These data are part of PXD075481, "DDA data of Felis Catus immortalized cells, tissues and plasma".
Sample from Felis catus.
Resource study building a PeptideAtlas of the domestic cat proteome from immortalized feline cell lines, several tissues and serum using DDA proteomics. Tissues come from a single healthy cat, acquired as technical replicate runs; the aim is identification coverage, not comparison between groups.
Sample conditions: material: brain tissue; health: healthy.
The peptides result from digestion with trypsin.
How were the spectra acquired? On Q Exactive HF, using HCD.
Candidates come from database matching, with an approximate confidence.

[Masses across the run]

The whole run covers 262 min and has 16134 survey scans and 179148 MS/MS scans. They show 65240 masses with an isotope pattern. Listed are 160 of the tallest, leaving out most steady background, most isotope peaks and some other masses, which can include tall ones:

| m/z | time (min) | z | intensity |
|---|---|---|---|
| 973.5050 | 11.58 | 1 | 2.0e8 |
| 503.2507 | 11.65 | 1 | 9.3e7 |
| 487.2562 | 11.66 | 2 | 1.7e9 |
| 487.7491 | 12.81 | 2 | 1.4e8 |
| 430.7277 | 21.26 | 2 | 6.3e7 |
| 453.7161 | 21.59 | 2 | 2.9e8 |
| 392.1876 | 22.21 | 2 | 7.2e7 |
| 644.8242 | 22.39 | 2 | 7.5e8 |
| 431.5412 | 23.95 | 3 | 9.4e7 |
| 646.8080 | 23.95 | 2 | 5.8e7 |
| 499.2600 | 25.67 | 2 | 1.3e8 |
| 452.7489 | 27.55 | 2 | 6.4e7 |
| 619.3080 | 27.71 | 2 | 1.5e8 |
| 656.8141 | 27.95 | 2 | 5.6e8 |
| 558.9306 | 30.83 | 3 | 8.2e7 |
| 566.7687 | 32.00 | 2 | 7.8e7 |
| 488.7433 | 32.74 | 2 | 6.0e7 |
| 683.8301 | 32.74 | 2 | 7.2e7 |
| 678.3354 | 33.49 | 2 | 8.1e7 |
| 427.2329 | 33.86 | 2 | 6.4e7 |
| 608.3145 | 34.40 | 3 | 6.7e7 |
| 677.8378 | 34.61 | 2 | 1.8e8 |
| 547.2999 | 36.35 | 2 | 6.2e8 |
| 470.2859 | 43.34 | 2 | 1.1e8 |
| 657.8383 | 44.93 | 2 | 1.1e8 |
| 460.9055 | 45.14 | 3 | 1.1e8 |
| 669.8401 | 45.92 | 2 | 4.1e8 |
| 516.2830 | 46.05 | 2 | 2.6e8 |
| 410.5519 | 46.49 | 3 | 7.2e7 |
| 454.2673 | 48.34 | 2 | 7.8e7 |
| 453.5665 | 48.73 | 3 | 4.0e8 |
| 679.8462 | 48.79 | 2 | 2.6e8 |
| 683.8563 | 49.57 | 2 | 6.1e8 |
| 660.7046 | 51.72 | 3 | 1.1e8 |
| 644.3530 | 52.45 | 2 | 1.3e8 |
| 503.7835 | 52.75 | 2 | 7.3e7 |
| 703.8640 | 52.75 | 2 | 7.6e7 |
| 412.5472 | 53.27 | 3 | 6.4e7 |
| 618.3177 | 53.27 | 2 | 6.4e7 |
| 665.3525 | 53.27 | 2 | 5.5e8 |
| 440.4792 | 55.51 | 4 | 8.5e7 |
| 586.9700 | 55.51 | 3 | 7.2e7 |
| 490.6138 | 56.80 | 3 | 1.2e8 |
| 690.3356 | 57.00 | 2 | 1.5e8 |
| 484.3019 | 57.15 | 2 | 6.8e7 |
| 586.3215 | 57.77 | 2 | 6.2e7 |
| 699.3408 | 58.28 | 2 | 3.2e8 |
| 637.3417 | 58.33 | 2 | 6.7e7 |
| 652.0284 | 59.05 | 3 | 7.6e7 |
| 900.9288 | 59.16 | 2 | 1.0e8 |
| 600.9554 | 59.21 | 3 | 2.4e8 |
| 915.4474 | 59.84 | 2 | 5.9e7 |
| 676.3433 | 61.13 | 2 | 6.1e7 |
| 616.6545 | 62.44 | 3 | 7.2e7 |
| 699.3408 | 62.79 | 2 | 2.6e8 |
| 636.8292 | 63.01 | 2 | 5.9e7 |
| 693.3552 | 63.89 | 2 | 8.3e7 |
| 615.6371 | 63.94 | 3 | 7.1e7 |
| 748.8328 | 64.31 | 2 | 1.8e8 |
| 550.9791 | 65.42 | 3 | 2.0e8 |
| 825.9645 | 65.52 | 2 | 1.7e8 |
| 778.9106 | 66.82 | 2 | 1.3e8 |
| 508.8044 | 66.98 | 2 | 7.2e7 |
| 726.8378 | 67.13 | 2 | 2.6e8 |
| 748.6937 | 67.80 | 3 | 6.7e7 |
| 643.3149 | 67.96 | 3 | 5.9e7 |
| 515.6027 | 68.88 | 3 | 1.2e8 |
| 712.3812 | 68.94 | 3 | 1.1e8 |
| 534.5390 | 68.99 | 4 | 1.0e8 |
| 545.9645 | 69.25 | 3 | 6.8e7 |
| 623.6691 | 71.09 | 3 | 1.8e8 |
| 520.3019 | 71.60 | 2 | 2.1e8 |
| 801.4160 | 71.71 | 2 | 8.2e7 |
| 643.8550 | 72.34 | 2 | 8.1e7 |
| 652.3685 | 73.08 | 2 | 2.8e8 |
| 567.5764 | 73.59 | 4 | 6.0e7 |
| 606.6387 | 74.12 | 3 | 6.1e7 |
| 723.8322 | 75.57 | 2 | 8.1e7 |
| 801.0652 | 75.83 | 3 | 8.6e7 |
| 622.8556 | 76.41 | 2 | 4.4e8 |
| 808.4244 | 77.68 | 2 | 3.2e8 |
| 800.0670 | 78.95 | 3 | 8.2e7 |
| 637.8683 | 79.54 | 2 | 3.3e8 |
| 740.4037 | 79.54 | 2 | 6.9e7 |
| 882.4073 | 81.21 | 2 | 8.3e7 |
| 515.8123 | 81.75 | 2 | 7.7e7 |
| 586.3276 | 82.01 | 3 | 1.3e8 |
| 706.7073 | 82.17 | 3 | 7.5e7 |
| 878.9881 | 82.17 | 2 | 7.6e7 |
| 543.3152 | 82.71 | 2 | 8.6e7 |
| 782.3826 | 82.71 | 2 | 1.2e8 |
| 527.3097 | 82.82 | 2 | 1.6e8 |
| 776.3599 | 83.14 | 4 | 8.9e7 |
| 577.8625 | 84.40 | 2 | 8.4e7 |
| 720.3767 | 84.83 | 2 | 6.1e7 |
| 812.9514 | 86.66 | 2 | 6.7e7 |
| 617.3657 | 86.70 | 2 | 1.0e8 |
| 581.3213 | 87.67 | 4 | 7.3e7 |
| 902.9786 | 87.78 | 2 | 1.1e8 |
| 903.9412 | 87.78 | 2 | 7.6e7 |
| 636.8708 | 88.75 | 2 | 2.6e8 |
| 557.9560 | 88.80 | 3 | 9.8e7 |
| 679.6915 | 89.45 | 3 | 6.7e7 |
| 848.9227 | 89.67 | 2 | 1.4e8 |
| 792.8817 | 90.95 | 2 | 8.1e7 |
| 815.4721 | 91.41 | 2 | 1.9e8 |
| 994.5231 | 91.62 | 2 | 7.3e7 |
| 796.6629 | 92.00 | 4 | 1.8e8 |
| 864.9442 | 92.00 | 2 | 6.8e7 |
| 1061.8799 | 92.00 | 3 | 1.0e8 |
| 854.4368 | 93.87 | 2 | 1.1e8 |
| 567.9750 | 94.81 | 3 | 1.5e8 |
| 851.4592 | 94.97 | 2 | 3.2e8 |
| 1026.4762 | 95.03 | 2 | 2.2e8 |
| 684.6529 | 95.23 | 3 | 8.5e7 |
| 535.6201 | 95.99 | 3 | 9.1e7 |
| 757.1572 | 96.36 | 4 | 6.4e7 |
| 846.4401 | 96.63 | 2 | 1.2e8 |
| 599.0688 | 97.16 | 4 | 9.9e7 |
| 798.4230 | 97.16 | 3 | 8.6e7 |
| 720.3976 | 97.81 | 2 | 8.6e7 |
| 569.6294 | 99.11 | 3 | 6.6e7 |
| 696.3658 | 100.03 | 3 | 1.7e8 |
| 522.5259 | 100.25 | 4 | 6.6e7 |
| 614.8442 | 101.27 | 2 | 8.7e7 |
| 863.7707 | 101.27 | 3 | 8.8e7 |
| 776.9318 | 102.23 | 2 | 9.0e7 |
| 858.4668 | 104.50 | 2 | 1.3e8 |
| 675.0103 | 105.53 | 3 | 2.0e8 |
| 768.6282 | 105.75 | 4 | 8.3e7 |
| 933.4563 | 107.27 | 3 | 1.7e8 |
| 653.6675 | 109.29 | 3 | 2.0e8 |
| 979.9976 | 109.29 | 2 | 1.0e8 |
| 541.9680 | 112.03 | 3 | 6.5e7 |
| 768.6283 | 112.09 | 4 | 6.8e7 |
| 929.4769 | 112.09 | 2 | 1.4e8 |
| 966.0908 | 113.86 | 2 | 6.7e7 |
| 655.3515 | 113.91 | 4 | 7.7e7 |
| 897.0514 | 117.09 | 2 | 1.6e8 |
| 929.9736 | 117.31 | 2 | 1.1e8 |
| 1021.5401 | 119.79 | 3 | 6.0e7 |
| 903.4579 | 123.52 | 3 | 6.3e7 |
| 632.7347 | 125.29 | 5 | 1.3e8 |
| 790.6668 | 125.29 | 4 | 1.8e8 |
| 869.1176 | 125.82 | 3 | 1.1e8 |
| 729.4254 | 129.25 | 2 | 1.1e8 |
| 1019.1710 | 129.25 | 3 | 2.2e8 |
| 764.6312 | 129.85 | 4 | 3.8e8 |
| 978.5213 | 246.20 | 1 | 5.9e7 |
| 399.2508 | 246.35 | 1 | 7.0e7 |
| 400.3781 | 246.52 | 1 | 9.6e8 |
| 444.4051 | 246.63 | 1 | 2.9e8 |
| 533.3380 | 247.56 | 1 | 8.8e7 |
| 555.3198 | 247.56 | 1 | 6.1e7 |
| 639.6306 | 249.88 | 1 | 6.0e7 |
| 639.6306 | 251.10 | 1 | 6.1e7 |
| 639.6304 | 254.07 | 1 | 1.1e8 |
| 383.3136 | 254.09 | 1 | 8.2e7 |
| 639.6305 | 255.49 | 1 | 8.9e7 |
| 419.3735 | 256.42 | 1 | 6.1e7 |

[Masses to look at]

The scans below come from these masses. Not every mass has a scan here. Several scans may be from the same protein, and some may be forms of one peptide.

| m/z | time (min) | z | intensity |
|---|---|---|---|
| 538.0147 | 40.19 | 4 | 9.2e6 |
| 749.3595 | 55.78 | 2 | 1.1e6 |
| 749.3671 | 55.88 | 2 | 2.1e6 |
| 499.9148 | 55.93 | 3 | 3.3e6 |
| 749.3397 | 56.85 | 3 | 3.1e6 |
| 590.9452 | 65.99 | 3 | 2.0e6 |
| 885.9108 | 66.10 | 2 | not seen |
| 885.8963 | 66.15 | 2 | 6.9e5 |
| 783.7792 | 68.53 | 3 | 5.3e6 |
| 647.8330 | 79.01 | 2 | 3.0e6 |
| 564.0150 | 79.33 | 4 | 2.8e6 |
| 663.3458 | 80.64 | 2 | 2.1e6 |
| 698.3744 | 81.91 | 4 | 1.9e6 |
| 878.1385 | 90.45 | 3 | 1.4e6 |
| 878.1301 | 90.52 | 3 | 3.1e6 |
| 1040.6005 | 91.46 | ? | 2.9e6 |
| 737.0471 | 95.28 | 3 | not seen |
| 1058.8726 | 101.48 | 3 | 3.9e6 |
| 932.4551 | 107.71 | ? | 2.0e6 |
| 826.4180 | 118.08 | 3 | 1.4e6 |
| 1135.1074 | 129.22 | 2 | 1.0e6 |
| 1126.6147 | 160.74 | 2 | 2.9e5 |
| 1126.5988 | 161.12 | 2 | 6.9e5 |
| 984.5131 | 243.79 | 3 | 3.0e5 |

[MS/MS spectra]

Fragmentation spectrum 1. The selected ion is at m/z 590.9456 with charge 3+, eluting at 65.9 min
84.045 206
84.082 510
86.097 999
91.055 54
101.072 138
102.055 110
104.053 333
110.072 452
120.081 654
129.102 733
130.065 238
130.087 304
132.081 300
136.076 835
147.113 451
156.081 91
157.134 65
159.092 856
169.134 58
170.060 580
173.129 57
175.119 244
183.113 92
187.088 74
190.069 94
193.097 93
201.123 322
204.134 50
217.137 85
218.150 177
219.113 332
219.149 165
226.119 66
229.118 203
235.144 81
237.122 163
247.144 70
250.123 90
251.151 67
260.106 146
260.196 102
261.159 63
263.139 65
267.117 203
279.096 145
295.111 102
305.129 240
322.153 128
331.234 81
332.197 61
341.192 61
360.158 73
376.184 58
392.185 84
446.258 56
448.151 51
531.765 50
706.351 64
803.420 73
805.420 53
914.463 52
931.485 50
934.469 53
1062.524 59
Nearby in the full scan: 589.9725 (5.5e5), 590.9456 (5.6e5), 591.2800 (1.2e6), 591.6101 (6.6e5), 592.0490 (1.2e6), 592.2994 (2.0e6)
Fragment annotation: 147.11 y(1) | 218.15 y(2) | 331.23 y(3) | 446.26 y(4) | 803.42 y(7) | 931.49 y(8) | 1062.52 y(9) | 531.77 y(9)++ | 129.10 y(1)-H2O | 130.09 y(1)-NH3 | 201.12 y(2)-NH3 | 914.46 y(8)-NH3 | 322.15 a(2) | 360.16 internal DLM | 84.05 Imm-Q-NH3 | 84.08 Imm-K-NH3 | 86.10 Imm-L/I | 101.07 Imm-Q | 104.05 Imm-M | 136.08 Imm-Y | 159.09 Imm-W
ID: WYDLMMQNKDDLAK [near certain, 99%]
Source protein: Succinate-semialdehyde dehydrogenase (ALDH5A1, A0ABI7ZDB1)

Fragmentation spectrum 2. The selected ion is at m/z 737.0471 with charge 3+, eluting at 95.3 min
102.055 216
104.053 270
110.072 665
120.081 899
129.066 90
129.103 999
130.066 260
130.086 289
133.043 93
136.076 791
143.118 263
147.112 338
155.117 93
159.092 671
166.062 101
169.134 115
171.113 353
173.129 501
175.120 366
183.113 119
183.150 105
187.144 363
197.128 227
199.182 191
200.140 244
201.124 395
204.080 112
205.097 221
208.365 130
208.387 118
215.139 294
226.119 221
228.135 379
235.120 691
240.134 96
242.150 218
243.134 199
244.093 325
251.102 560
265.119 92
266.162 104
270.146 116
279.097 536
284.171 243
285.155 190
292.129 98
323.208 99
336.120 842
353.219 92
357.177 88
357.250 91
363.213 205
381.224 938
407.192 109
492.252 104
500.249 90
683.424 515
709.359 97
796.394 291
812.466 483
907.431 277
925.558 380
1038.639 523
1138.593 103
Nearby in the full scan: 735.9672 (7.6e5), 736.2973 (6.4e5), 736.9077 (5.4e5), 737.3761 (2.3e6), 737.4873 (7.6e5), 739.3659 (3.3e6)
Fragment annotation: 147.11 y(1) | 284.17 y(2) | 381.22 y(3) | 709.36 y(6) | 796.39 y(7) | 1138.59 y(10) | 171.11 b(2) | 129.10 y(1)-H2O | 130.09 y(1)-NH3 | 266.16 y(2)-H2O | 363.21 y(3)-H2O | 492.25 y(4)-NH3 | 907.43 y(8)-NH3 | 143.12 a(2) | 285.16 internal GLN | 357.18 internal LDQ | 102.06 Imm-E | 104.05 Imm-M | 110.07 Imm-H | 159.09 Imm-W
ID: LGLNLDQWMTIQSAEQPHK [very likely, 90%]
Source protein: NADH dehydrogenase [ubiquinone] iron-sulfur protein 5 (NDUFS5, A0ABI8AEE7)

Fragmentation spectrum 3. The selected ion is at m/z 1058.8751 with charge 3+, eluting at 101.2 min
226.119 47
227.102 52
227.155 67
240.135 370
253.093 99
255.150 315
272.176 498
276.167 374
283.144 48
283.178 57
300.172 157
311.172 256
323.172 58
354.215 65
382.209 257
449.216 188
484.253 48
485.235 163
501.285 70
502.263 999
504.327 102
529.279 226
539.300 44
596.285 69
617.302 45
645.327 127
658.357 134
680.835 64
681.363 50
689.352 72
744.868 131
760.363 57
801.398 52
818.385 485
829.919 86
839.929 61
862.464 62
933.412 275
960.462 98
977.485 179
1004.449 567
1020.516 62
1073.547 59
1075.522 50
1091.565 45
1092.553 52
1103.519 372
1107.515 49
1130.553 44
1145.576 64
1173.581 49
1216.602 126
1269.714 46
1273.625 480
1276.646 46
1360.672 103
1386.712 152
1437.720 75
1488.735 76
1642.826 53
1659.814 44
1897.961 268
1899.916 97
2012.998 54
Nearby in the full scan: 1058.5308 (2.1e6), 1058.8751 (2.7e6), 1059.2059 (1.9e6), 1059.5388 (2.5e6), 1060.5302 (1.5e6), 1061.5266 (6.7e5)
Fragment annotation: 276.17 y(2) | 502.26 y(4) | 658.36 y(6) | 818.39 y(7) | 933.41 y(8) | 1004.45 y(9) | 1103.52 y(10) | 1216.60 y(11) | 1273.63 y(12) | 1386.71 y(13) | 1642.83 y(16) | 1897.96 y(19) | 1075.52 y(21)++ | 1173.58 y(23)++ | 1437.72 y(29)++ | 300.17 b(2) | 539.30 b(5) | 1276.65 b(12) | 484.25 y(4)-H2O | 485.24 y(4)-NH3 | 272.18 a(2) | 227.10 internal PE | 240.14 internal PAA | 253.09 internal HD | 311.17 internal PAAA | 382.21 internal PAAAA | 449.22 internal PVHD | 529.28 internal PAAAAF | 617.30 internal PVHDPA
ID: WLPAAAAFPVHDPASGAQLGLVADC(cam)GVPETR with an M+1 precursor [near certain, 99%]
Source protein: Succinate-semialdehyde dehydrogenase (ALDH5A1, A0ABI7ZDB1)

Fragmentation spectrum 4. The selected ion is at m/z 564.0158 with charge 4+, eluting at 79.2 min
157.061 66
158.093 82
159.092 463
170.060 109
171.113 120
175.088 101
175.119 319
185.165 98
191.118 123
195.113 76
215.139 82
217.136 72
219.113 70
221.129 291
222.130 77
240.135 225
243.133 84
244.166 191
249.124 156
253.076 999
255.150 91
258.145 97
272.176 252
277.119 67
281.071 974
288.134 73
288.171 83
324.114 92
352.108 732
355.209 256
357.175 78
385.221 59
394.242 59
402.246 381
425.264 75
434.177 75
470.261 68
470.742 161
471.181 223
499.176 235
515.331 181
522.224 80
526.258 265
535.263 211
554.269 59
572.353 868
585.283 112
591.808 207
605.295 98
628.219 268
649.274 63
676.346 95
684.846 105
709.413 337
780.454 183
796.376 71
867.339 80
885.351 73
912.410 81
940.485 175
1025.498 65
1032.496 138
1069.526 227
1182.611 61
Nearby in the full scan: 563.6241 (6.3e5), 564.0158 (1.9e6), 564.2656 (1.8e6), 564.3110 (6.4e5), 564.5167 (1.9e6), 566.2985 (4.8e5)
Fragment annotation: 175.12 y(1) | 402.25 y(4) | 515.33 y(5) | 572.35 y(6) | 709.41 y(7) | 355.21 y(7)++ | 780.45 y(8) | 940.49 y(9) | 470.74 y(9)++ | 1069.53 y(10) | 535.26 y(10)++ | 357.18 y(10)+++ | 1182.61 y(11) | 591.81 y(11)++ | 684.85 y(12)++ | 281.07 b(2) | 352.11 b(3) | 499.18 b(4) | 628.22 b(5) | 885.35 b(7) | 158.09 y(1)-NH3 | 385.22 y(4)-NH3 | 526.26 y(10)-H2O++ | 867.34 b(7)-H2O | 434.18 b(7)-H2O++ | 253.08 a(2) | 324.11 a(3) | 471.18 a(4) | 171.11 internal GI | 191.12 internal AF-CO | 215.14 internal IE-CO | 219.11 internal AF | 240.14 internal EK-H2O | 243.13 internal IE | 249.12 internal FE-CO | 258.15 internal EK | 277.12 internal FE | 159.09 Imm-W
ID: C(pyrocam)HAFEKEWIEC(cam)AHGIGGIR [likely, 75%]; something unlisted [long shot, 25%]
Source protein: NADH dehydrogenase [ubiquinone] iron-sulfur protein 5 (NDUFS5, A0ABI8AEE7), if the peptide is right

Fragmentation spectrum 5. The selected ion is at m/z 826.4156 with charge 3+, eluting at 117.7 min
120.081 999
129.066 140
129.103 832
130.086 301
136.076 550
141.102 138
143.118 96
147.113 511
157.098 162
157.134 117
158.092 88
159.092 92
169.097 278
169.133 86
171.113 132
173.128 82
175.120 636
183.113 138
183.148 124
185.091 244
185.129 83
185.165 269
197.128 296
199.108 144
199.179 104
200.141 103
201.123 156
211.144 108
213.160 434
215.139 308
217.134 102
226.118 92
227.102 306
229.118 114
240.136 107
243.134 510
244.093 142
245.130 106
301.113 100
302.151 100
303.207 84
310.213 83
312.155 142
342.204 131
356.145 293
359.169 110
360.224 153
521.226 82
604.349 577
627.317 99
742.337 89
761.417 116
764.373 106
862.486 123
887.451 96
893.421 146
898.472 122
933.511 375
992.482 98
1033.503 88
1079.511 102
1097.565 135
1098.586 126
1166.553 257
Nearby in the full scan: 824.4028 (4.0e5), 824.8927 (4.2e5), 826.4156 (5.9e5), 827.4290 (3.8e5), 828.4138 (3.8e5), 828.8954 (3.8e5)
Fragment annotation: 147.11 y(1) | 303.21 y(3) | 360.22 y(4) | 604.35 y(6) | 764.37 y(7) | 893.42 y(8) | 992.48 y(9) | 1079.51 y(10) | 1166.55 y(11) | 243.13 b(2) | 342.20 b(3) | 129.10 y(1)-H2O | 130.09 y(1)-NH3 | 887.45 y(17)-H2O++ | 215.14 a(2) | 301.11 internal NEG | 302.15 internal PFG | 359.17 internal PFGG | 120.08 Imm-F
ID: LEVGMVGVNEGLISSVEC(cam)PFGGVK [very likely, 90%]
Source protein: Succinate-semialdehyde dehydrogenase (ALDH5A1, A0ABI7ZDB1)

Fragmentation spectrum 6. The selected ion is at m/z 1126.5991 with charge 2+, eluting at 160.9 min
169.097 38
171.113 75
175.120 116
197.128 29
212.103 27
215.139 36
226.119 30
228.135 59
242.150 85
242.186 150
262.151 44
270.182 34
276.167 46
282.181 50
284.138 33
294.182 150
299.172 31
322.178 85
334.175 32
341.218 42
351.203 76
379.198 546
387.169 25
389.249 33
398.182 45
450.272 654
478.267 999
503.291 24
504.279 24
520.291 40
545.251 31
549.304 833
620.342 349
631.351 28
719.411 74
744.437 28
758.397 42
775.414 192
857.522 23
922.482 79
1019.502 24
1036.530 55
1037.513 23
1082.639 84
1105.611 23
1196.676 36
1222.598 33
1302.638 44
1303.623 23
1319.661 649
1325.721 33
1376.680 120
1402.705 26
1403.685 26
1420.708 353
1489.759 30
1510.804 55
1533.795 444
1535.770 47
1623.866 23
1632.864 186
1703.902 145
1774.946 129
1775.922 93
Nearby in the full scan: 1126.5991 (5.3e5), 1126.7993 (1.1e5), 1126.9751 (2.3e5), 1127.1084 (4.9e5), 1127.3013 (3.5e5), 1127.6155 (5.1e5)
Fragment annotation: 175.12 y(1) | 276.17 y(2) | 389.25 y(3) | 520.29 y(4) | 775.41 y(7) | 922.48 y(8) | 1036.53 y(9) | 1222.60 y(10) | 1319.66 y(11) | 1420.71 y(12) | 1533.80 y(13) | 1632.86 y(14) | 1703.90 y(15) | 1774.95 y(16) | 322.18 b(3) | 379.20 b(4) | 478.27 b(5) | 549.30 b(6) | 620.34 b(7) | 719.41 b(8) | 758.40 y(7)-NH3 | 1019.50 y(9)-NH3 | 1302.64 y(11)-NH3 | 1402.71 y(12)-H2O | 1403.69 y(12)-NH3 | 294.18 a(3) | 351.20 a(4) | 450.27 a(5) | 171.11 internal LG | 197.13 internal IT-H2O | 215.14 internal IT | 242.15 internal VAA | 270.18 internal LGV | 284.14 internal PW | 299.17 internal GVAA | 387.17 internal PSAM | 398.18 internal PWN | 545.25 internal PWNF
ID: (pyro)-QPLGVAAVITPWNFPSAMITR [near certain, 99%]
Source protein: Succinate-semialdehyde dehydrogenase (ALDH5A1, A0ABI7ZDB1)
Probable second peptide in the scan: QVIQQNPALLPALLQQLGQENPQLLQQISR/3 at m/z 1126.97, with 228.14 b(2) | 262.15 y(2) | 341.22 b(3) | 503.29 y(4) | 631.35 y(5) | 744.44 y(6) | 857.52 y(7) | 1082.64 y(9) | 1196.68 y(10) | 1325.72 y(11) | 1510.80 y(13)

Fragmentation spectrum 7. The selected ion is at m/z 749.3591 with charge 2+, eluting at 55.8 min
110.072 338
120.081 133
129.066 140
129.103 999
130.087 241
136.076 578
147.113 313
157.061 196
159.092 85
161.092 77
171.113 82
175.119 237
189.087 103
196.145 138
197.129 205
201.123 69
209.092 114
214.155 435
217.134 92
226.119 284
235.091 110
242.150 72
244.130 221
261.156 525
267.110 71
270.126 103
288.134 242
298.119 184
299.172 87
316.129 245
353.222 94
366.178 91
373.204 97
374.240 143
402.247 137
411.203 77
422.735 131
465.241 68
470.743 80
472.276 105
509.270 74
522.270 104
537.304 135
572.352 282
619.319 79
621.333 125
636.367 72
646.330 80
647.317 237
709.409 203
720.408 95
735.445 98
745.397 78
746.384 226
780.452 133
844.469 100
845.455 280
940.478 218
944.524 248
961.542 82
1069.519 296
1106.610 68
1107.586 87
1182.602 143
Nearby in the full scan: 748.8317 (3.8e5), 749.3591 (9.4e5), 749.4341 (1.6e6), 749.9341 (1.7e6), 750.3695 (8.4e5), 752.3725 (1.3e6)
Fragment annotation: 175.12 y(1) | 402.25 y(4) | 572.35 y(6) | 709.41 y(7) | 780.45 y(8) | 940.48 y(9) | 470.74 y(9)++ | 1069.52 y(10) | 1182.60 y(11) | 316.13 b(2) | 298.12 b(2)-H2O | 411.20 b(3)-H2O | 288.13 a(2) | 110.07 Imm-H | 159.09 Imm-W
ID: EWIEC(cam)AHGIGGIR [near certain, 99%]
Source protein: NADH dehydrogenase [ubiquinone] iron-sulfur protein 5 (NDUFS5, A0ABI8AEE7)
Probable second peptide in the scan: QIGVEHVVVYINK/2 at m/z 749.43, with 147.11 y(1) | 242.15 b(2) | 261.16 y(2) | 299.17 b(3) | 374.24 y(3) | 537.30 y(4) | 636.37 y(5) | 735.45 y(6) | 961.54 b(9)

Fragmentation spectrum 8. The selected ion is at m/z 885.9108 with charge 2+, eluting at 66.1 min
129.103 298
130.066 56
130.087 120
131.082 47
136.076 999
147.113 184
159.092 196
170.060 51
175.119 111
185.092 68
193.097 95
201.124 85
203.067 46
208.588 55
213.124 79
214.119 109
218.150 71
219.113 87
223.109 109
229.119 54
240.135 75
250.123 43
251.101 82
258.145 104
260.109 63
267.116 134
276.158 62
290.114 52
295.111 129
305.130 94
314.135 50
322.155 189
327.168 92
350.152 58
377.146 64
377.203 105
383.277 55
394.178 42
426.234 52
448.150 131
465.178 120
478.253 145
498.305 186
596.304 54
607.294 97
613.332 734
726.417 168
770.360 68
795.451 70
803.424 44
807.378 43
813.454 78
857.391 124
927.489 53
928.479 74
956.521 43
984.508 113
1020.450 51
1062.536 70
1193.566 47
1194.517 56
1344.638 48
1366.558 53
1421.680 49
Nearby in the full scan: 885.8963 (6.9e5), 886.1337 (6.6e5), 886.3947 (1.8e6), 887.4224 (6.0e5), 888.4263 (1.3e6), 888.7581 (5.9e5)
Same neutral mass as scan 1, in a different charge state and at about the same time. Recurring here: that scan's y(1), y(2), y(7) and y(9).
Fragment annotation: 147.11 y(1) | 218.15 y(2) | 803.42 y(7) | 1062.54 y(9) | 1193.57 y(10) | 1421.68 y(12) | 350.15 b(2) | 465.18 b(3) | 129.10 y(1)-H2O | 130.09 y(1)-NH3 | 201.12 y(2)-NH3 | 322.16 a(2) | 136.08 Imm-Y | 159.09 Imm-W
ID: WYDLMMQNKDDLAK [near certain, 99%]
Source protein: Succinate-semialdehyde dehydrogenase (ALDH5A1, A0ABI7ZDB1)

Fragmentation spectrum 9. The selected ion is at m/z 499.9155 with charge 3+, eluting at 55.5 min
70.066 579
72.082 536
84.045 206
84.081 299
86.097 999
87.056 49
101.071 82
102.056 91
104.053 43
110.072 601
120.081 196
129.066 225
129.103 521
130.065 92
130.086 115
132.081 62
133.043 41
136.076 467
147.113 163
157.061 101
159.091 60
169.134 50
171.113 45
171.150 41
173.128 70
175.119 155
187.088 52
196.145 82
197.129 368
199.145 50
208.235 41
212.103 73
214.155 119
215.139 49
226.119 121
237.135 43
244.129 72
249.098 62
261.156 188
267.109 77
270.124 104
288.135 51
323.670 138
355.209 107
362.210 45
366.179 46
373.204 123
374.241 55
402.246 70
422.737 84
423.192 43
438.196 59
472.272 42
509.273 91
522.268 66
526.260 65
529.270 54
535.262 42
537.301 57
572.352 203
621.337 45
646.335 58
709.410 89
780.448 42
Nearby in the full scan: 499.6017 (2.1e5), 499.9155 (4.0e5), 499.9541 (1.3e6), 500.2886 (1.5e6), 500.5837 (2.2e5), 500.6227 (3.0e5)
Same neutral mass as scan 7, at another charge and at about the same time. Shared peaks include scan 7's y(1), y(4), y(6), y(7) and y(8).
Fragment annotation: 175.12 y(1) | 402.25 y(4) | 572.35 y(6) | 709.41 y(7) | 355.21 y(7)++ | 780.45 y(8) | 535.26 y(10)++ | 526.26 y(10)-H2O++ | 102.06 a(1) | 288.14 a(2) | 84.05 Imm-E-H2O | 86.10 Imm-L/I | 110.07 Imm-H | 133.04 Imm-C(cam) | 159.09 Imm-W
ID: EWIEC(cam)AHGIGGIR [near certain, 99%]
Source protein: NADH dehydrogenase [ubiquinone] iron-sulfur protein 5 (NDUFS5, A0ABI8AEE7)

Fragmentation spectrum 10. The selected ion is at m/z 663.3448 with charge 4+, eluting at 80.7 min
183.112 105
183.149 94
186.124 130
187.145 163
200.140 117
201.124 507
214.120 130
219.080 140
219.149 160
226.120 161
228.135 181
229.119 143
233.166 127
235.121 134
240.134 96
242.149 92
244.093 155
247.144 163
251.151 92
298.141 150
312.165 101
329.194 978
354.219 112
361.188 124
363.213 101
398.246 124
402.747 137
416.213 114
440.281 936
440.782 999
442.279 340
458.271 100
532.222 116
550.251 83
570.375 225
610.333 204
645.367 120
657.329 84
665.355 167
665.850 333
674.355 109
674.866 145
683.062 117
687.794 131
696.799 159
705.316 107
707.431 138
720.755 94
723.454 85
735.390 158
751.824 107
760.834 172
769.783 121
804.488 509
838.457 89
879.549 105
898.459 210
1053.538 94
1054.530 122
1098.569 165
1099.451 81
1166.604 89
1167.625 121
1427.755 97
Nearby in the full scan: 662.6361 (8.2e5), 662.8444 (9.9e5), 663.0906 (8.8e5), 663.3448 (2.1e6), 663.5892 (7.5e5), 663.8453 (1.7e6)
Fragment annotation: 329.19 y(3) | 442.28 y(4) | 570.38 y(5) | 707.43 y(6) | 354.22 y(6)++ | 804.49 y(7) | 402.75 y(7)++ | 610.33 y(11)++ | 674.36 y(12)++ | 398.25 b(4) | 312.17 y(3)-NH3 | 458.27 y(8)-NH3++ | 665.36 y(12)-H2O++ | 665.85 y(12)-NH3++ | 363.21 internal PHK
ID: LGLNLDQWM(ox)TIQSAEQPHKIPGR with an M+2 precursor [toss-up, 50%]; LGLN(deam)LDQWM(ox)TIQSAEQPHKIPGR with an M+1 precursor [long shot, 15%]; LGLNLDQ(deam)WM(ox)TIQSAEQPHKIPGR with an M+1 precursor [long shot, 10%]; LGLNLDQWM(ox)TIQ(deam)SAEQPHKIPGR with an M+1 precursor [long shot, 10%]; something unlisted [long shot, 15%]
Source protein: NADH dehydrogenase [ubiquinone] iron-sulfur protein 5 (NDUFS5, A0ABI8AEE7)

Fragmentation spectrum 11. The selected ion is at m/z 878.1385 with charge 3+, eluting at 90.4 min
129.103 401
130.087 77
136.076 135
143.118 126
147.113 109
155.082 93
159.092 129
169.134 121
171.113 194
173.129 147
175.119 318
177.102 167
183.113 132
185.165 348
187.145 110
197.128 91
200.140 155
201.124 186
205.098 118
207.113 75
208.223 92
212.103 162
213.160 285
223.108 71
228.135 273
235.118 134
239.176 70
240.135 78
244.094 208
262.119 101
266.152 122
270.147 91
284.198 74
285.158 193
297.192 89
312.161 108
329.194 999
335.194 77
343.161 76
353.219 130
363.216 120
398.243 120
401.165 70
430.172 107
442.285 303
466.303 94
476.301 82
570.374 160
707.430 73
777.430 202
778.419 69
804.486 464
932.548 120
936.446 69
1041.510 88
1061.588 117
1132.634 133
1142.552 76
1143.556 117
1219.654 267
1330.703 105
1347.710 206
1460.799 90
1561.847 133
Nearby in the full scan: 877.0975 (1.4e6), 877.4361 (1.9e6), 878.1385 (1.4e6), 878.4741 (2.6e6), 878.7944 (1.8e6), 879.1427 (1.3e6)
Compared with scan 2, this peptide measures about 423.27 Da heavier. The peaks in common include scan 2's b(2). Shifted by that mass: that scan's y(1) to 570.37 (y(5) here), y(2) to 707.43 (y(6) here), y(3) to 804.49 (y(7) here), y(6) to 1132.63 (y(10) here), y(7) to 1219.65 (y(11) here).
Fragment annotation: 175.12 y(1) | 329.19 y(3) | 570.37 y(5) | 707.43 y(6) | 804.49 y(7) | 932.55 y(8) | 1061.59 y(9) | 1132.63 y(10) | 1219.65 y(11) | 1347.71 y(12) | 1460.80 y(13) | 1561.85 y(14) | 171.11 b(2) | 284.20 b(3) | 398.24 b(4) | 143.12 a(2) | 155.08 internal PG | 200.14 internal LN-CO | 228.14 internal LN | 235.12 internal PH | 244.09 internal DQ | 285.16 internal GLN | 343.16 internal NLD | 363.22 internal PHK | 430.17 internal DQW | 476.30 internal PHKI | 159.09 Imm-W
ID: LGLNLDQWMTIQSAEQPHKIPGR [near certain, 99%]
Source protein: NADH dehydrogenase [ubiquinone] iron-sulfur protein 5 (NDUFS5, A0ABI8AEE7)

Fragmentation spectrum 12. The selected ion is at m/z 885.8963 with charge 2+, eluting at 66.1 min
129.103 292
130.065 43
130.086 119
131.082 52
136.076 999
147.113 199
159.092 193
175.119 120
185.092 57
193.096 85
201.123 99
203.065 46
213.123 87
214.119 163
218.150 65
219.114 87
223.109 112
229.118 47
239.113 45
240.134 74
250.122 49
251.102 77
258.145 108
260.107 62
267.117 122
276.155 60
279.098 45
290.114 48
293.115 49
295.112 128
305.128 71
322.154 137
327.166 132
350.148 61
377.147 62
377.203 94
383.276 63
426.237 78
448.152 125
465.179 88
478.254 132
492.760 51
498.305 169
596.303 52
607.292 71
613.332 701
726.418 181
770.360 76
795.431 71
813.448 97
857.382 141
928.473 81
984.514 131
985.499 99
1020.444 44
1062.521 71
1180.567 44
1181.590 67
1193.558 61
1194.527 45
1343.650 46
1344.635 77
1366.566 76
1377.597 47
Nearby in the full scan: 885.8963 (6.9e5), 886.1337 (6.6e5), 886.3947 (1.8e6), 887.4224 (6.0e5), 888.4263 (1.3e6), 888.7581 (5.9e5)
The same precursor as scan 8 and at about the same time. Shared peaks include scan 8's b(2), b(3), y(1), y(2), y(9) and y(10).
Fragment annotation: 147.11 y(1) | 218.15 y(2) | 1062.52 y(9) | 1193.56 y(10) | 350.15 b(2) | 465.18 b(3) | 129.10 y(1)-H2O | 130.09 y(1)-NH3 | 201.12 y(2)-NH3 | 322.15 a(2) | 136.08 Imm-Y | 159.09 Imm-W
ID: WYDLMMQNKDDLAK [very likely, 90%]
Source protein: Succinate-semialdehyde dehydrogenase (ALDH5A1, A0ABI7ZDB1)

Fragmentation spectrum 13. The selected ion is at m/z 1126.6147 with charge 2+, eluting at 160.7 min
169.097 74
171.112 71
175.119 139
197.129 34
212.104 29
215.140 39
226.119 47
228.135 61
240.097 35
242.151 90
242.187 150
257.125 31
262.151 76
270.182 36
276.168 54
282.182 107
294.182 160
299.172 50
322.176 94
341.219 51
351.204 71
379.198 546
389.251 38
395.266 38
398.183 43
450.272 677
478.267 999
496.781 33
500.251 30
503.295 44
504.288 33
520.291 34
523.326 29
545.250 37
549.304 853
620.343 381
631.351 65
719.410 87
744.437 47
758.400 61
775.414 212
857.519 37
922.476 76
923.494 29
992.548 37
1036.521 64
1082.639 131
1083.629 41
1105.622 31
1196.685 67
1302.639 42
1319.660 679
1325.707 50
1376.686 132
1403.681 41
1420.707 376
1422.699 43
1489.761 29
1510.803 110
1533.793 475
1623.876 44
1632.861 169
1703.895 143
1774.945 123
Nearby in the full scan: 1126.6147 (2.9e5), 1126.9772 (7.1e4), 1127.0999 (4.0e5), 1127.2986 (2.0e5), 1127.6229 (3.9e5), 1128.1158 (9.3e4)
Same precursor as scan 6 and at about the same time. Shared peaks include scan 6's y(8), y(9), y(11), y(12), y(13), y(14), y(15) and y(16).
Fragment annotation: 175.12 y(1) | 276.17 y(2) | 389.25 y(3) | 520.29 y(4) | 775.41 y(7) | 922.48 y(8) | 1036.52 y(9) | 1319.66 y(11) | 1420.71 y(12) | 1533.79 y(13) | 1632.86 y(14) | 1703.90 y(15) | 1774.95 y(16) | 322.18 b(3) | 379.20 b(4) | 478.27 b(5) | 549.30 b(6) | 620.34 b(7) | 719.41 b(8) | 1302.64 y(11)-NH3 | 1403.68 y(12)-NH3 | 294.18 a(3) | 351.20 a(4) | 450.27 a(5) | 171.11 internal LG | 197.13 internal IT-H2O | 215.14 internal IT | 242.15 internal VAA | 270.18 internal LGV | 299.17 internal GVAA | 398.18 internal PWN | 500.25 internal PSAMI | 545.25 internal PWNF
ID: (pyro)-QPLGVAAVITPWNFPSAMITR [near certain, 99%]
Source protein: Succinate-semialdehyde dehydrogenase (ALDH5A1, A0ABI7ZDB1)
Probable second peptide in the scan: QVIQQNPALLPALLQQLGQENPQLLQQISR/3 at m/z 1126.97, with 228.14 b(2) | 262.15 y(2) | 341.22 b(3) | 503.30 y(4) | 631.35 y(5) | 744.44 y(6) | 857.52 y(7) | 992.55 b(9) | 1082.64 y(9) | 1510.80 y(13) | 1623.88 y(14)

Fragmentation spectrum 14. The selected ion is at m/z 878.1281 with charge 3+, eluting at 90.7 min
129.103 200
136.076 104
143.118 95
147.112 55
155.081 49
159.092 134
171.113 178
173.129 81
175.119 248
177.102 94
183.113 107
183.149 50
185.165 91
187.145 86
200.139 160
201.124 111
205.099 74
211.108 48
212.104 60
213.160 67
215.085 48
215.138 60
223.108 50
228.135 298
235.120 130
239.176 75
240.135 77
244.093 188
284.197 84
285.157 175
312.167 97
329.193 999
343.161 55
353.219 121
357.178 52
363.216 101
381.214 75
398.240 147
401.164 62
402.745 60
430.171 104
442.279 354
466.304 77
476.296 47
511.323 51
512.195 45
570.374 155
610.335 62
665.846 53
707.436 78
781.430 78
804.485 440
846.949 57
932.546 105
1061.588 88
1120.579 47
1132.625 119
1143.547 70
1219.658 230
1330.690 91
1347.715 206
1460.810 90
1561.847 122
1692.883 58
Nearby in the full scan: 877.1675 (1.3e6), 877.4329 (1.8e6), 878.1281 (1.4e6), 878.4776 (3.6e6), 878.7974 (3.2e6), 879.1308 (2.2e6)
The same precursor as scan 11 and at about the same time. Recurring here: scan 11's y(7), y(8), y(9), y(10), y(11), y(12), y(13) and y(14).
Fragment annotation: 175.12 y(1) | 329.19 y(3) | 442.28 y(4) | 570.37 y(5) | 707.44 y(6) | 804.49 y(7) | 402.75 y(7)++ | 932.55 y(8) | 1061.59 y(9) | 1132.63 y(10) | 1219.66 y(11) | 610.34 y(11)++ | 1347.72 y(12) | 1460.81 y(13) | 1561.85 y(14) | 781.43 y(14)++ | 1692.88 y(15) | 846.95 y(15)++ | 171.11 b(2) | 284.20 b(3) | 398.24 b(4) | 511.32 b(5) | 312.17 y(3)-NH3 | 1330.69 y(12)-NH3 | 665.85 y(12)-NH3++ | 381.21 b(4)-NH3 | 143.12 a(2) | 155.08 internal PG | 187.15 internal TI-CO | 200.14 internal LN-CO | 215.14 internal TI | 228.14 internal LN | 235.12 internal PH | 244.09 internal DQ | 285.16 internal GLN | 343.16 internal NLD | 357.18 internal LDQ | 363.22 internal PHK | 430.17 internal DQW | 476.30 internal PHKI | 159.09 Imm-W
ID: LGLNLDQWMTIQSAEQPHKIPGR [near certain, 99%]
Source protein: NADH dehydrogenase [ubiquinone] iron-sulfur protein 5 (NDUFS5, A0ABI8AEE7)

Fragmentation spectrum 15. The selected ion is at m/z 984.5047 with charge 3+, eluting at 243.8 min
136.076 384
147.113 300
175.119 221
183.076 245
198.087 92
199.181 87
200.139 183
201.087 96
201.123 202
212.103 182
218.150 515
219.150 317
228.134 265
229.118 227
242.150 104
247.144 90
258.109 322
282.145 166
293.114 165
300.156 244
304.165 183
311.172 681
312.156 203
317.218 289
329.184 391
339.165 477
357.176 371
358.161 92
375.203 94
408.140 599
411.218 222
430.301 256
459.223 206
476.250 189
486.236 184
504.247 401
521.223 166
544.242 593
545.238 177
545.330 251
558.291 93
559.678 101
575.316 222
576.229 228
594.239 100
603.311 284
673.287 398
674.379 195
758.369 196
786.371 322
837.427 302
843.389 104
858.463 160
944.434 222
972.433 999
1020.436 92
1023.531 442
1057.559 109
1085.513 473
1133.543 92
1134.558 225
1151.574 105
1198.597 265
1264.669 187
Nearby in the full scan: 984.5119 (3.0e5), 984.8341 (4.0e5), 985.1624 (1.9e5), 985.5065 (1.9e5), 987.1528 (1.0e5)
Fragment annotation: 147.11 y(1) | 218.15 y(2) | 317.22 y(3) | 430.30 y(4) | 545.33 y(5) | 674.38 y(6) | 837.43 y(7) | 1023.53 y(9) | 1151.57 y(10) | 1264.67 y(11) | 201.09 b(2) | 258.11 b(3) | 357.18 b(4) | 504.25 b(5) | 603.31 b(6) | 200.14 y(2)-H2O | 201.12 y(2)-NH3 | 1134.56 y(10)-NH3 | 183.08 b(2)-H2O | 339.17 b(4)-H2O | 486.24 b(5)-H2O | 329.18 a(4) | 476.25 a(5) | 575.32 a(6) | 228.13 internal AGV | 282.15 internal PPS | 300.16 internal ELG | 304.17 internal GVF | 358.16 internal DEL | 375.20 internal AGVF | 408.14 internal YED | 521.22 internal YEDL | 544.24 internal PPSFD | 576.23 internal PSFDE | 673.29 internal PPSFDE | 136.08 Imm-Y
ID: EAGVFVPPSFDELGEIIQSVYEDLVAK [near certain, 99%]
Source protein: ATP-citrate synthase (ACLY, A0ABI8A244)

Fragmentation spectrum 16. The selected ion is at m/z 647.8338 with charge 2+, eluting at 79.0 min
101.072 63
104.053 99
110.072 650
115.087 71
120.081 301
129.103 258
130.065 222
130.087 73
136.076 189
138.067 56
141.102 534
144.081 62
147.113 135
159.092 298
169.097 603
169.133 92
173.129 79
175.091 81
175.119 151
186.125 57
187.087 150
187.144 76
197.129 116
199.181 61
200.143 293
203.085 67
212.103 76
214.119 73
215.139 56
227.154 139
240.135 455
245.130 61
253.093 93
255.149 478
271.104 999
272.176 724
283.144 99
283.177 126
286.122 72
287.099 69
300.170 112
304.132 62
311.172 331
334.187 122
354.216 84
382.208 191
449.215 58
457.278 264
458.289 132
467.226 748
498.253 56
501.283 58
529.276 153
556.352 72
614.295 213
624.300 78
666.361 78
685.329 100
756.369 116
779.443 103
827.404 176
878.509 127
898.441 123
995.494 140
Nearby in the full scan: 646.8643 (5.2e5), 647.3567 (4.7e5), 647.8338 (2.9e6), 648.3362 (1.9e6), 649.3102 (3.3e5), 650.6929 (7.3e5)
Fragment annotation: 271.10 y(2) | 467.23 y(4) | 614.30 y(5) | 685.33 y(6) | 756.37 y(7) | 827.40 y(8) | 898.44 y(9) | 995.49 y(10) | 498.25 y(10)++ | 300.17 b(2) | 253.09 y(2)-H2O | 449.22 y(4)-H2O | 272.18 a(2) | 141.10 internal PA-CO | 169.10 internal PA | 169.13 internal PV-CO | 197.13 internal PV | 214.12 internal AAA | 240.14 internal PAA | 245.13 internal FP | 311.17 internal PAAA | 334.19 internal PVH | 382.21 internal PAAAA | 529.28 internal PAAAAF | 110.07 Imm-H | 120.08 Imm-F | 159.09 Imm-W
ID: WLPAAAAFPVHD [near certain, 99%]
Source protein: Succinate-semialdehyde dehydrogenase (ALDH5A1, A0ABI7ZDB1)

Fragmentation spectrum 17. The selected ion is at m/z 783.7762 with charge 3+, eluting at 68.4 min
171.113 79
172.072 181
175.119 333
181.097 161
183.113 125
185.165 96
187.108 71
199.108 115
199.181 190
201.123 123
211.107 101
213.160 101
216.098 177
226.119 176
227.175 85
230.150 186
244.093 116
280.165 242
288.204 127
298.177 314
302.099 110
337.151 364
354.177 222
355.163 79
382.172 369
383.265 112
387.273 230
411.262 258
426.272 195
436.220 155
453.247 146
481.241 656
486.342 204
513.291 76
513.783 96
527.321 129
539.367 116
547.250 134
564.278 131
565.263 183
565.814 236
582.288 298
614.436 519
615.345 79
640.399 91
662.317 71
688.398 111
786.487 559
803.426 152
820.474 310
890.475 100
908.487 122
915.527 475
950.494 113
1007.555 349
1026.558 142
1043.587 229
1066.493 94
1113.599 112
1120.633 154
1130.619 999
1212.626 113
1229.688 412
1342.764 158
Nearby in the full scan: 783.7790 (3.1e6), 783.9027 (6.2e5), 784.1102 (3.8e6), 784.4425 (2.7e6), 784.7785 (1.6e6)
Fragment annotation: 175.12 y(1) | 288.20 y(2) | 387.27 y(3) | 486.34 y(4) | 614.44 y(5) | 786.49 y(7) | 915.53 y(8) | 1043.59 y(9) | 1130.62 y(10) | 565.81 y(10)++ | 1229.69 y(11) | 615.35 y(11)++ | 1342.76 y(12) | 820.47 y(15)++ | 211.11 b(2) | 382.17 b(4) | 481.24 b(5) | 582.29 b(6) | 908.49 b(9) | 1007.56 b(10) | 1120.63 b(11) | 1026.56 y(9)-NH3 | 513.29 y(9)-H2O++ | 513.78 y(9)-NH3++ | 1113.60 y(10)-NH3 | 564.28 b(6)-H2O | 565.26 b(6)-NH3 | 890.48 b(9)-H2O | 183.11 a(2) | 354.18 a(4) | 453.25 a(5) | 171.11 internal PT-CO | 172.07 internal GN | 181.10 internal PT-H2O | 185.17 internal VI-CO | 187.11 internal VS | 199.11 internal PT | 201.12 internal VT | 213.16 internal VI | 216.10 internal SQ | 230.15 internal TK | 280.17 internal PTV-H2O | 298.18 internal PTV | 302.10 internal EGD | 411.26 internal PTVI | 426.27 internal VTKP
ID: (pyro)-QVGNVTKPTVIVSQEGDKVVIR [near certain, 99%]
Source protein: Cytosolic fatty-acid binding proteins domain-containing protein (FABP7, A0ABI7X8K5)

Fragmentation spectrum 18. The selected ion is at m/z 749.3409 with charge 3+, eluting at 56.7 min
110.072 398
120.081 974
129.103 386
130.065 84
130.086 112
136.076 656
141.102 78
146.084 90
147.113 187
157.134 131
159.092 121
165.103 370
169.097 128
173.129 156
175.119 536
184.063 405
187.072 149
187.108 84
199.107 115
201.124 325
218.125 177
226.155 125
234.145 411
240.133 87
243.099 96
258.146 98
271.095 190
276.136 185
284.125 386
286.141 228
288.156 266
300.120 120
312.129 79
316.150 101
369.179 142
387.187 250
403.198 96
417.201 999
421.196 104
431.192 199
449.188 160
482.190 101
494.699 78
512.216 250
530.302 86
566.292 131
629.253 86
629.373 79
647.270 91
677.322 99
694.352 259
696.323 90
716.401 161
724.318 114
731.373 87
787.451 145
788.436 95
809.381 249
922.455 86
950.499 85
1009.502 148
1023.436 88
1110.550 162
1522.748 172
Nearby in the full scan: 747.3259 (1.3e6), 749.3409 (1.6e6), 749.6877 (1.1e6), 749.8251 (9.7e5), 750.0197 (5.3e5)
Fragment annotation: 175.12 y(1) | 566.29 y(4) | 694.35 y(5) | 809.38 y(6) | 922.46 y(7) | 1009.50 y(8) | 1110.55 y(9) | 1522.75 y(13) | 276.14 b(2) | 724.32 b(6) | 1023.44 b(9) | 512.22 b(9)++ | 677.32 y(5)-NH3 | 696.32 a(6) | 300.12 internal PSD | 312.13 internal SSH | 316.15 internal SDI | 417.20 internal SDIT | 449.19 internal SSHH | 110.07 Imm-H | 120.08 Imm-F | 136.08 Imm-Y
ID: FQSSHHPSDITSLDQYVER [very likely, 90%]
Source protein: Histidine kinase/HSP90-like ATPase domain-containing protein (HSP90B1, A0ABI7Y6C6)

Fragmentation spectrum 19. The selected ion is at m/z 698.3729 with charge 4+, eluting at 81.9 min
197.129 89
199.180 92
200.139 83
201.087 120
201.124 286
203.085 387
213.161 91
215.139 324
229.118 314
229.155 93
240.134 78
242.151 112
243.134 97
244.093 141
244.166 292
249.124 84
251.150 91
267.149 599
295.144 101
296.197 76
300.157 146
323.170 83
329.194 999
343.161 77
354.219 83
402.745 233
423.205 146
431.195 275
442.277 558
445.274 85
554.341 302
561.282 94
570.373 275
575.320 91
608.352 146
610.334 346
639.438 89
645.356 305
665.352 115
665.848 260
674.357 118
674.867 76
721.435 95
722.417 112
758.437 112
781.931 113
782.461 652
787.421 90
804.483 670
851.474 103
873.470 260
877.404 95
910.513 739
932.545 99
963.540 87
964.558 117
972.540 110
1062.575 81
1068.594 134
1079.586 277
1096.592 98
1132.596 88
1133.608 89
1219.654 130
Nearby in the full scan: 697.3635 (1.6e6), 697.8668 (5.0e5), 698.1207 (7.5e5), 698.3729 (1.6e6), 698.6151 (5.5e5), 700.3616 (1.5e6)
Fragment annotation: 329.19 y(3) | 442.28 y(4) | 570.37 y(5) | 354.22 y(6)++ | 804.48 y(7) | 402.75 y(7)++ | 932.55 y(8) | 1219.65 y(11) | 610.33 y(11)++ | 674.36 y(12)++ | 554.34 b(5) | 910.51 b(8) | 1096.59 b(9) | 665.35 y(12)-H2O++ | 665.85 y(12)-NH3++ | 1068.59 a(9) | 197.13 internal TI-H2O | 201.09 internal AE | 201.12 internal LD-CO | 215.14 internal TI | 229.12 internal LD | 242.15 internal IQ | 244.09 internal DQ | 343.16 internal NLD
ID: RLGLNLDQWMTIQSAEQPHKIPGR with an M+2 precursor [very likely, 90%]; RLGLNLDQWMTIQ(deam)SAEQPHKIPGR with an M+1 precursor [long shot, 5%]
Source protein: NADH dehydrogenase [ubiquinone] iron-sulfur protein 5 (NDUFS5, A0ABI8AEE7)

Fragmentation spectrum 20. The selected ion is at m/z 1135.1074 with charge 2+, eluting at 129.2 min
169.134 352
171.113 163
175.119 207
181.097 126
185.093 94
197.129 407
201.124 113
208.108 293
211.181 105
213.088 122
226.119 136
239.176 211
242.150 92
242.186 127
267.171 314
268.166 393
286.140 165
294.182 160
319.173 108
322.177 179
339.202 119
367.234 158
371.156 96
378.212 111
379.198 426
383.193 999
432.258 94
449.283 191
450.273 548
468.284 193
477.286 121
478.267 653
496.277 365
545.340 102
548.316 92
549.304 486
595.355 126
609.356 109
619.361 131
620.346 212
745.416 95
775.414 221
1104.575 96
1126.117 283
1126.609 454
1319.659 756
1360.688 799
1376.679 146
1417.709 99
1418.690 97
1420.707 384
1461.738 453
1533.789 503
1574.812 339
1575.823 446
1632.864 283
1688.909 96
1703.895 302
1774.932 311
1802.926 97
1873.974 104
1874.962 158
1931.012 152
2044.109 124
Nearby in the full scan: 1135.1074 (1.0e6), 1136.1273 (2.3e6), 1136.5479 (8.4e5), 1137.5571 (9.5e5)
Compared with scan 13, this peptide measures about 16.99 Da heavier. Shared peaks include scan 13's y(1), y(7), y(11), y(12), y(13), y(14), y(15) and y(16).
Fragment annotation: 175.12 y(1) | 775.41 y(7) | 1319.66 y(11) | 1420.71 y(12) | 1533.79 y(13) | 1632.86 y(14) | 1703.90 y(15) | 1774.93 y(16) | 1931.01 y(18) | 2044.11 y(19) | 226.12 b(2) | 339.20 b(3) | 208.11 b(2)-H2O | 322.18 b(3)-NH3 | 378.21 b(4)-H2O | 379.20 b(4)-NH3 | 477.29 b(5)-H2O | 478.27 b(5)-NH3 | 548.32 b(6)-H2O | 549.30 b(6)-NH3 | 619.36 b(7)-H2O | 620.35 b(7)-NH3 | 1126.12 prec-H2O++ | 1126.61 prec-NH3++ | 171.11 internal LG | 185.09 internal PS | 242.15 internal VAA | 268.17 internal PLG | 367.23 internal PLGV
ID: QPLGVAAVITPWNFPSAMITR [near certain, 99%]
Source protein: Succinate-semialdehyde dehydrogenase (ALDH5A1, A0ABI7ZDB1)

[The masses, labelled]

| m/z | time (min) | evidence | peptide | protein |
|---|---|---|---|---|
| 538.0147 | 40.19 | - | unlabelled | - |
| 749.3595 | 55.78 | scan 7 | EWIEC(cam)AHGIGGIR | NDUFS5 |
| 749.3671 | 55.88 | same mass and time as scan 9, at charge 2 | EWIEC(cam)AHGIGGIR | NDUFS5 |
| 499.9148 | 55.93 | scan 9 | EWIEC(cam)AHGIGGIR | NDUFS5 |
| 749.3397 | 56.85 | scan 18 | FQSSHHPSDITSLDQYVER | HSP90B1 |
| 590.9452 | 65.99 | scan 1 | WYDLMMQNKDDLAK | ALDH5A1 |
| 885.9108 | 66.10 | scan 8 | WYDLMMQNKDDLAK | ALDH5A1 |
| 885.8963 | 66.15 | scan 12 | WYDLMMQNKDDLAK | ALDH5A1 |
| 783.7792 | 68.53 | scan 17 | (pyro)-QVGNVTKPTVIVSQEGDKVVIR | FABP7 |
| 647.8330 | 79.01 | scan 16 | WLPAAAAFPVHD | ALDH5A1 |
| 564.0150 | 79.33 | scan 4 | C(pyrocam)HAFEKEWIEC(cam)AHGIGGIR (uncertain) | NDUFS5, if the peptide is right |
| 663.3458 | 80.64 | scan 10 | LGLNLDQWM(ox)TIQSAEQPHKIPGR with an M+2 precursor (uncertain) | NDUFS5 |
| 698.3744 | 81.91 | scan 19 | RLGLNLDQWMTIQSAEQPHKIPGR with an M+2 precursor | NDUFS5 |
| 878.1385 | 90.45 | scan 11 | LGLNLDQWMTIQSAEQPHKIPGR | NDUFS5 |
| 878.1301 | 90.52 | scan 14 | LGLNLDQWMTIQSAEQPHKIPGR | NDUFS5 |
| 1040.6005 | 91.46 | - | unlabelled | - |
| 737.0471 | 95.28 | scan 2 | LGLNLDQWMTIQSAEQPHK | NDUFS5 |
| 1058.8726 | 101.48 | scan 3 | WLPAAAAFPVHDPASGAQLGLVADC(cam)GVPETR with an M+1 precursor | ALDH5A1 |
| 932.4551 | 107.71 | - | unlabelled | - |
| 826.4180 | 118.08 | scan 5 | LEVGMVGVNEGLISSVEC(cam)PFGGVK | ALDH5A1 |
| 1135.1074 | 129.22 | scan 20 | QPLGVAAVITPWNFPSAMITR | ALDH5A1 |
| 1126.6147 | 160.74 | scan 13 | (pyro)-QPLGVAAVITPWNFPSAMITR | ALDH5A1 |
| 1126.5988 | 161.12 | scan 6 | (pyro)-QPLGVAAVITPWNFPSAMITR | ALDH5A1 |
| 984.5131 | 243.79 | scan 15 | EAGVFVPPSFDELGEIIQSVYEDLVAK | ACLY |

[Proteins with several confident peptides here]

- Scans 1, 3, 5, 6, 8, 12, 13, 16 and 20: 5 peptides of Succinate-semialdehyde dehydrogenase (ALDH5A1, A0ABI7ZDB1). These scans cover residues 57-87, 115-128, 181-201 and 473-496 of its 523 residues.
- Scans 2, 7, 9, 10, 11, 14 and 19: 4 peptides of NADH dehydrogenase [ubiquinone] iron-sulfur protein 5 (NDUFS5, A0ABI8AEE7). These scans cover residues 81-104 and 111-123 of its 214 residues. Scan 4 may belong here too.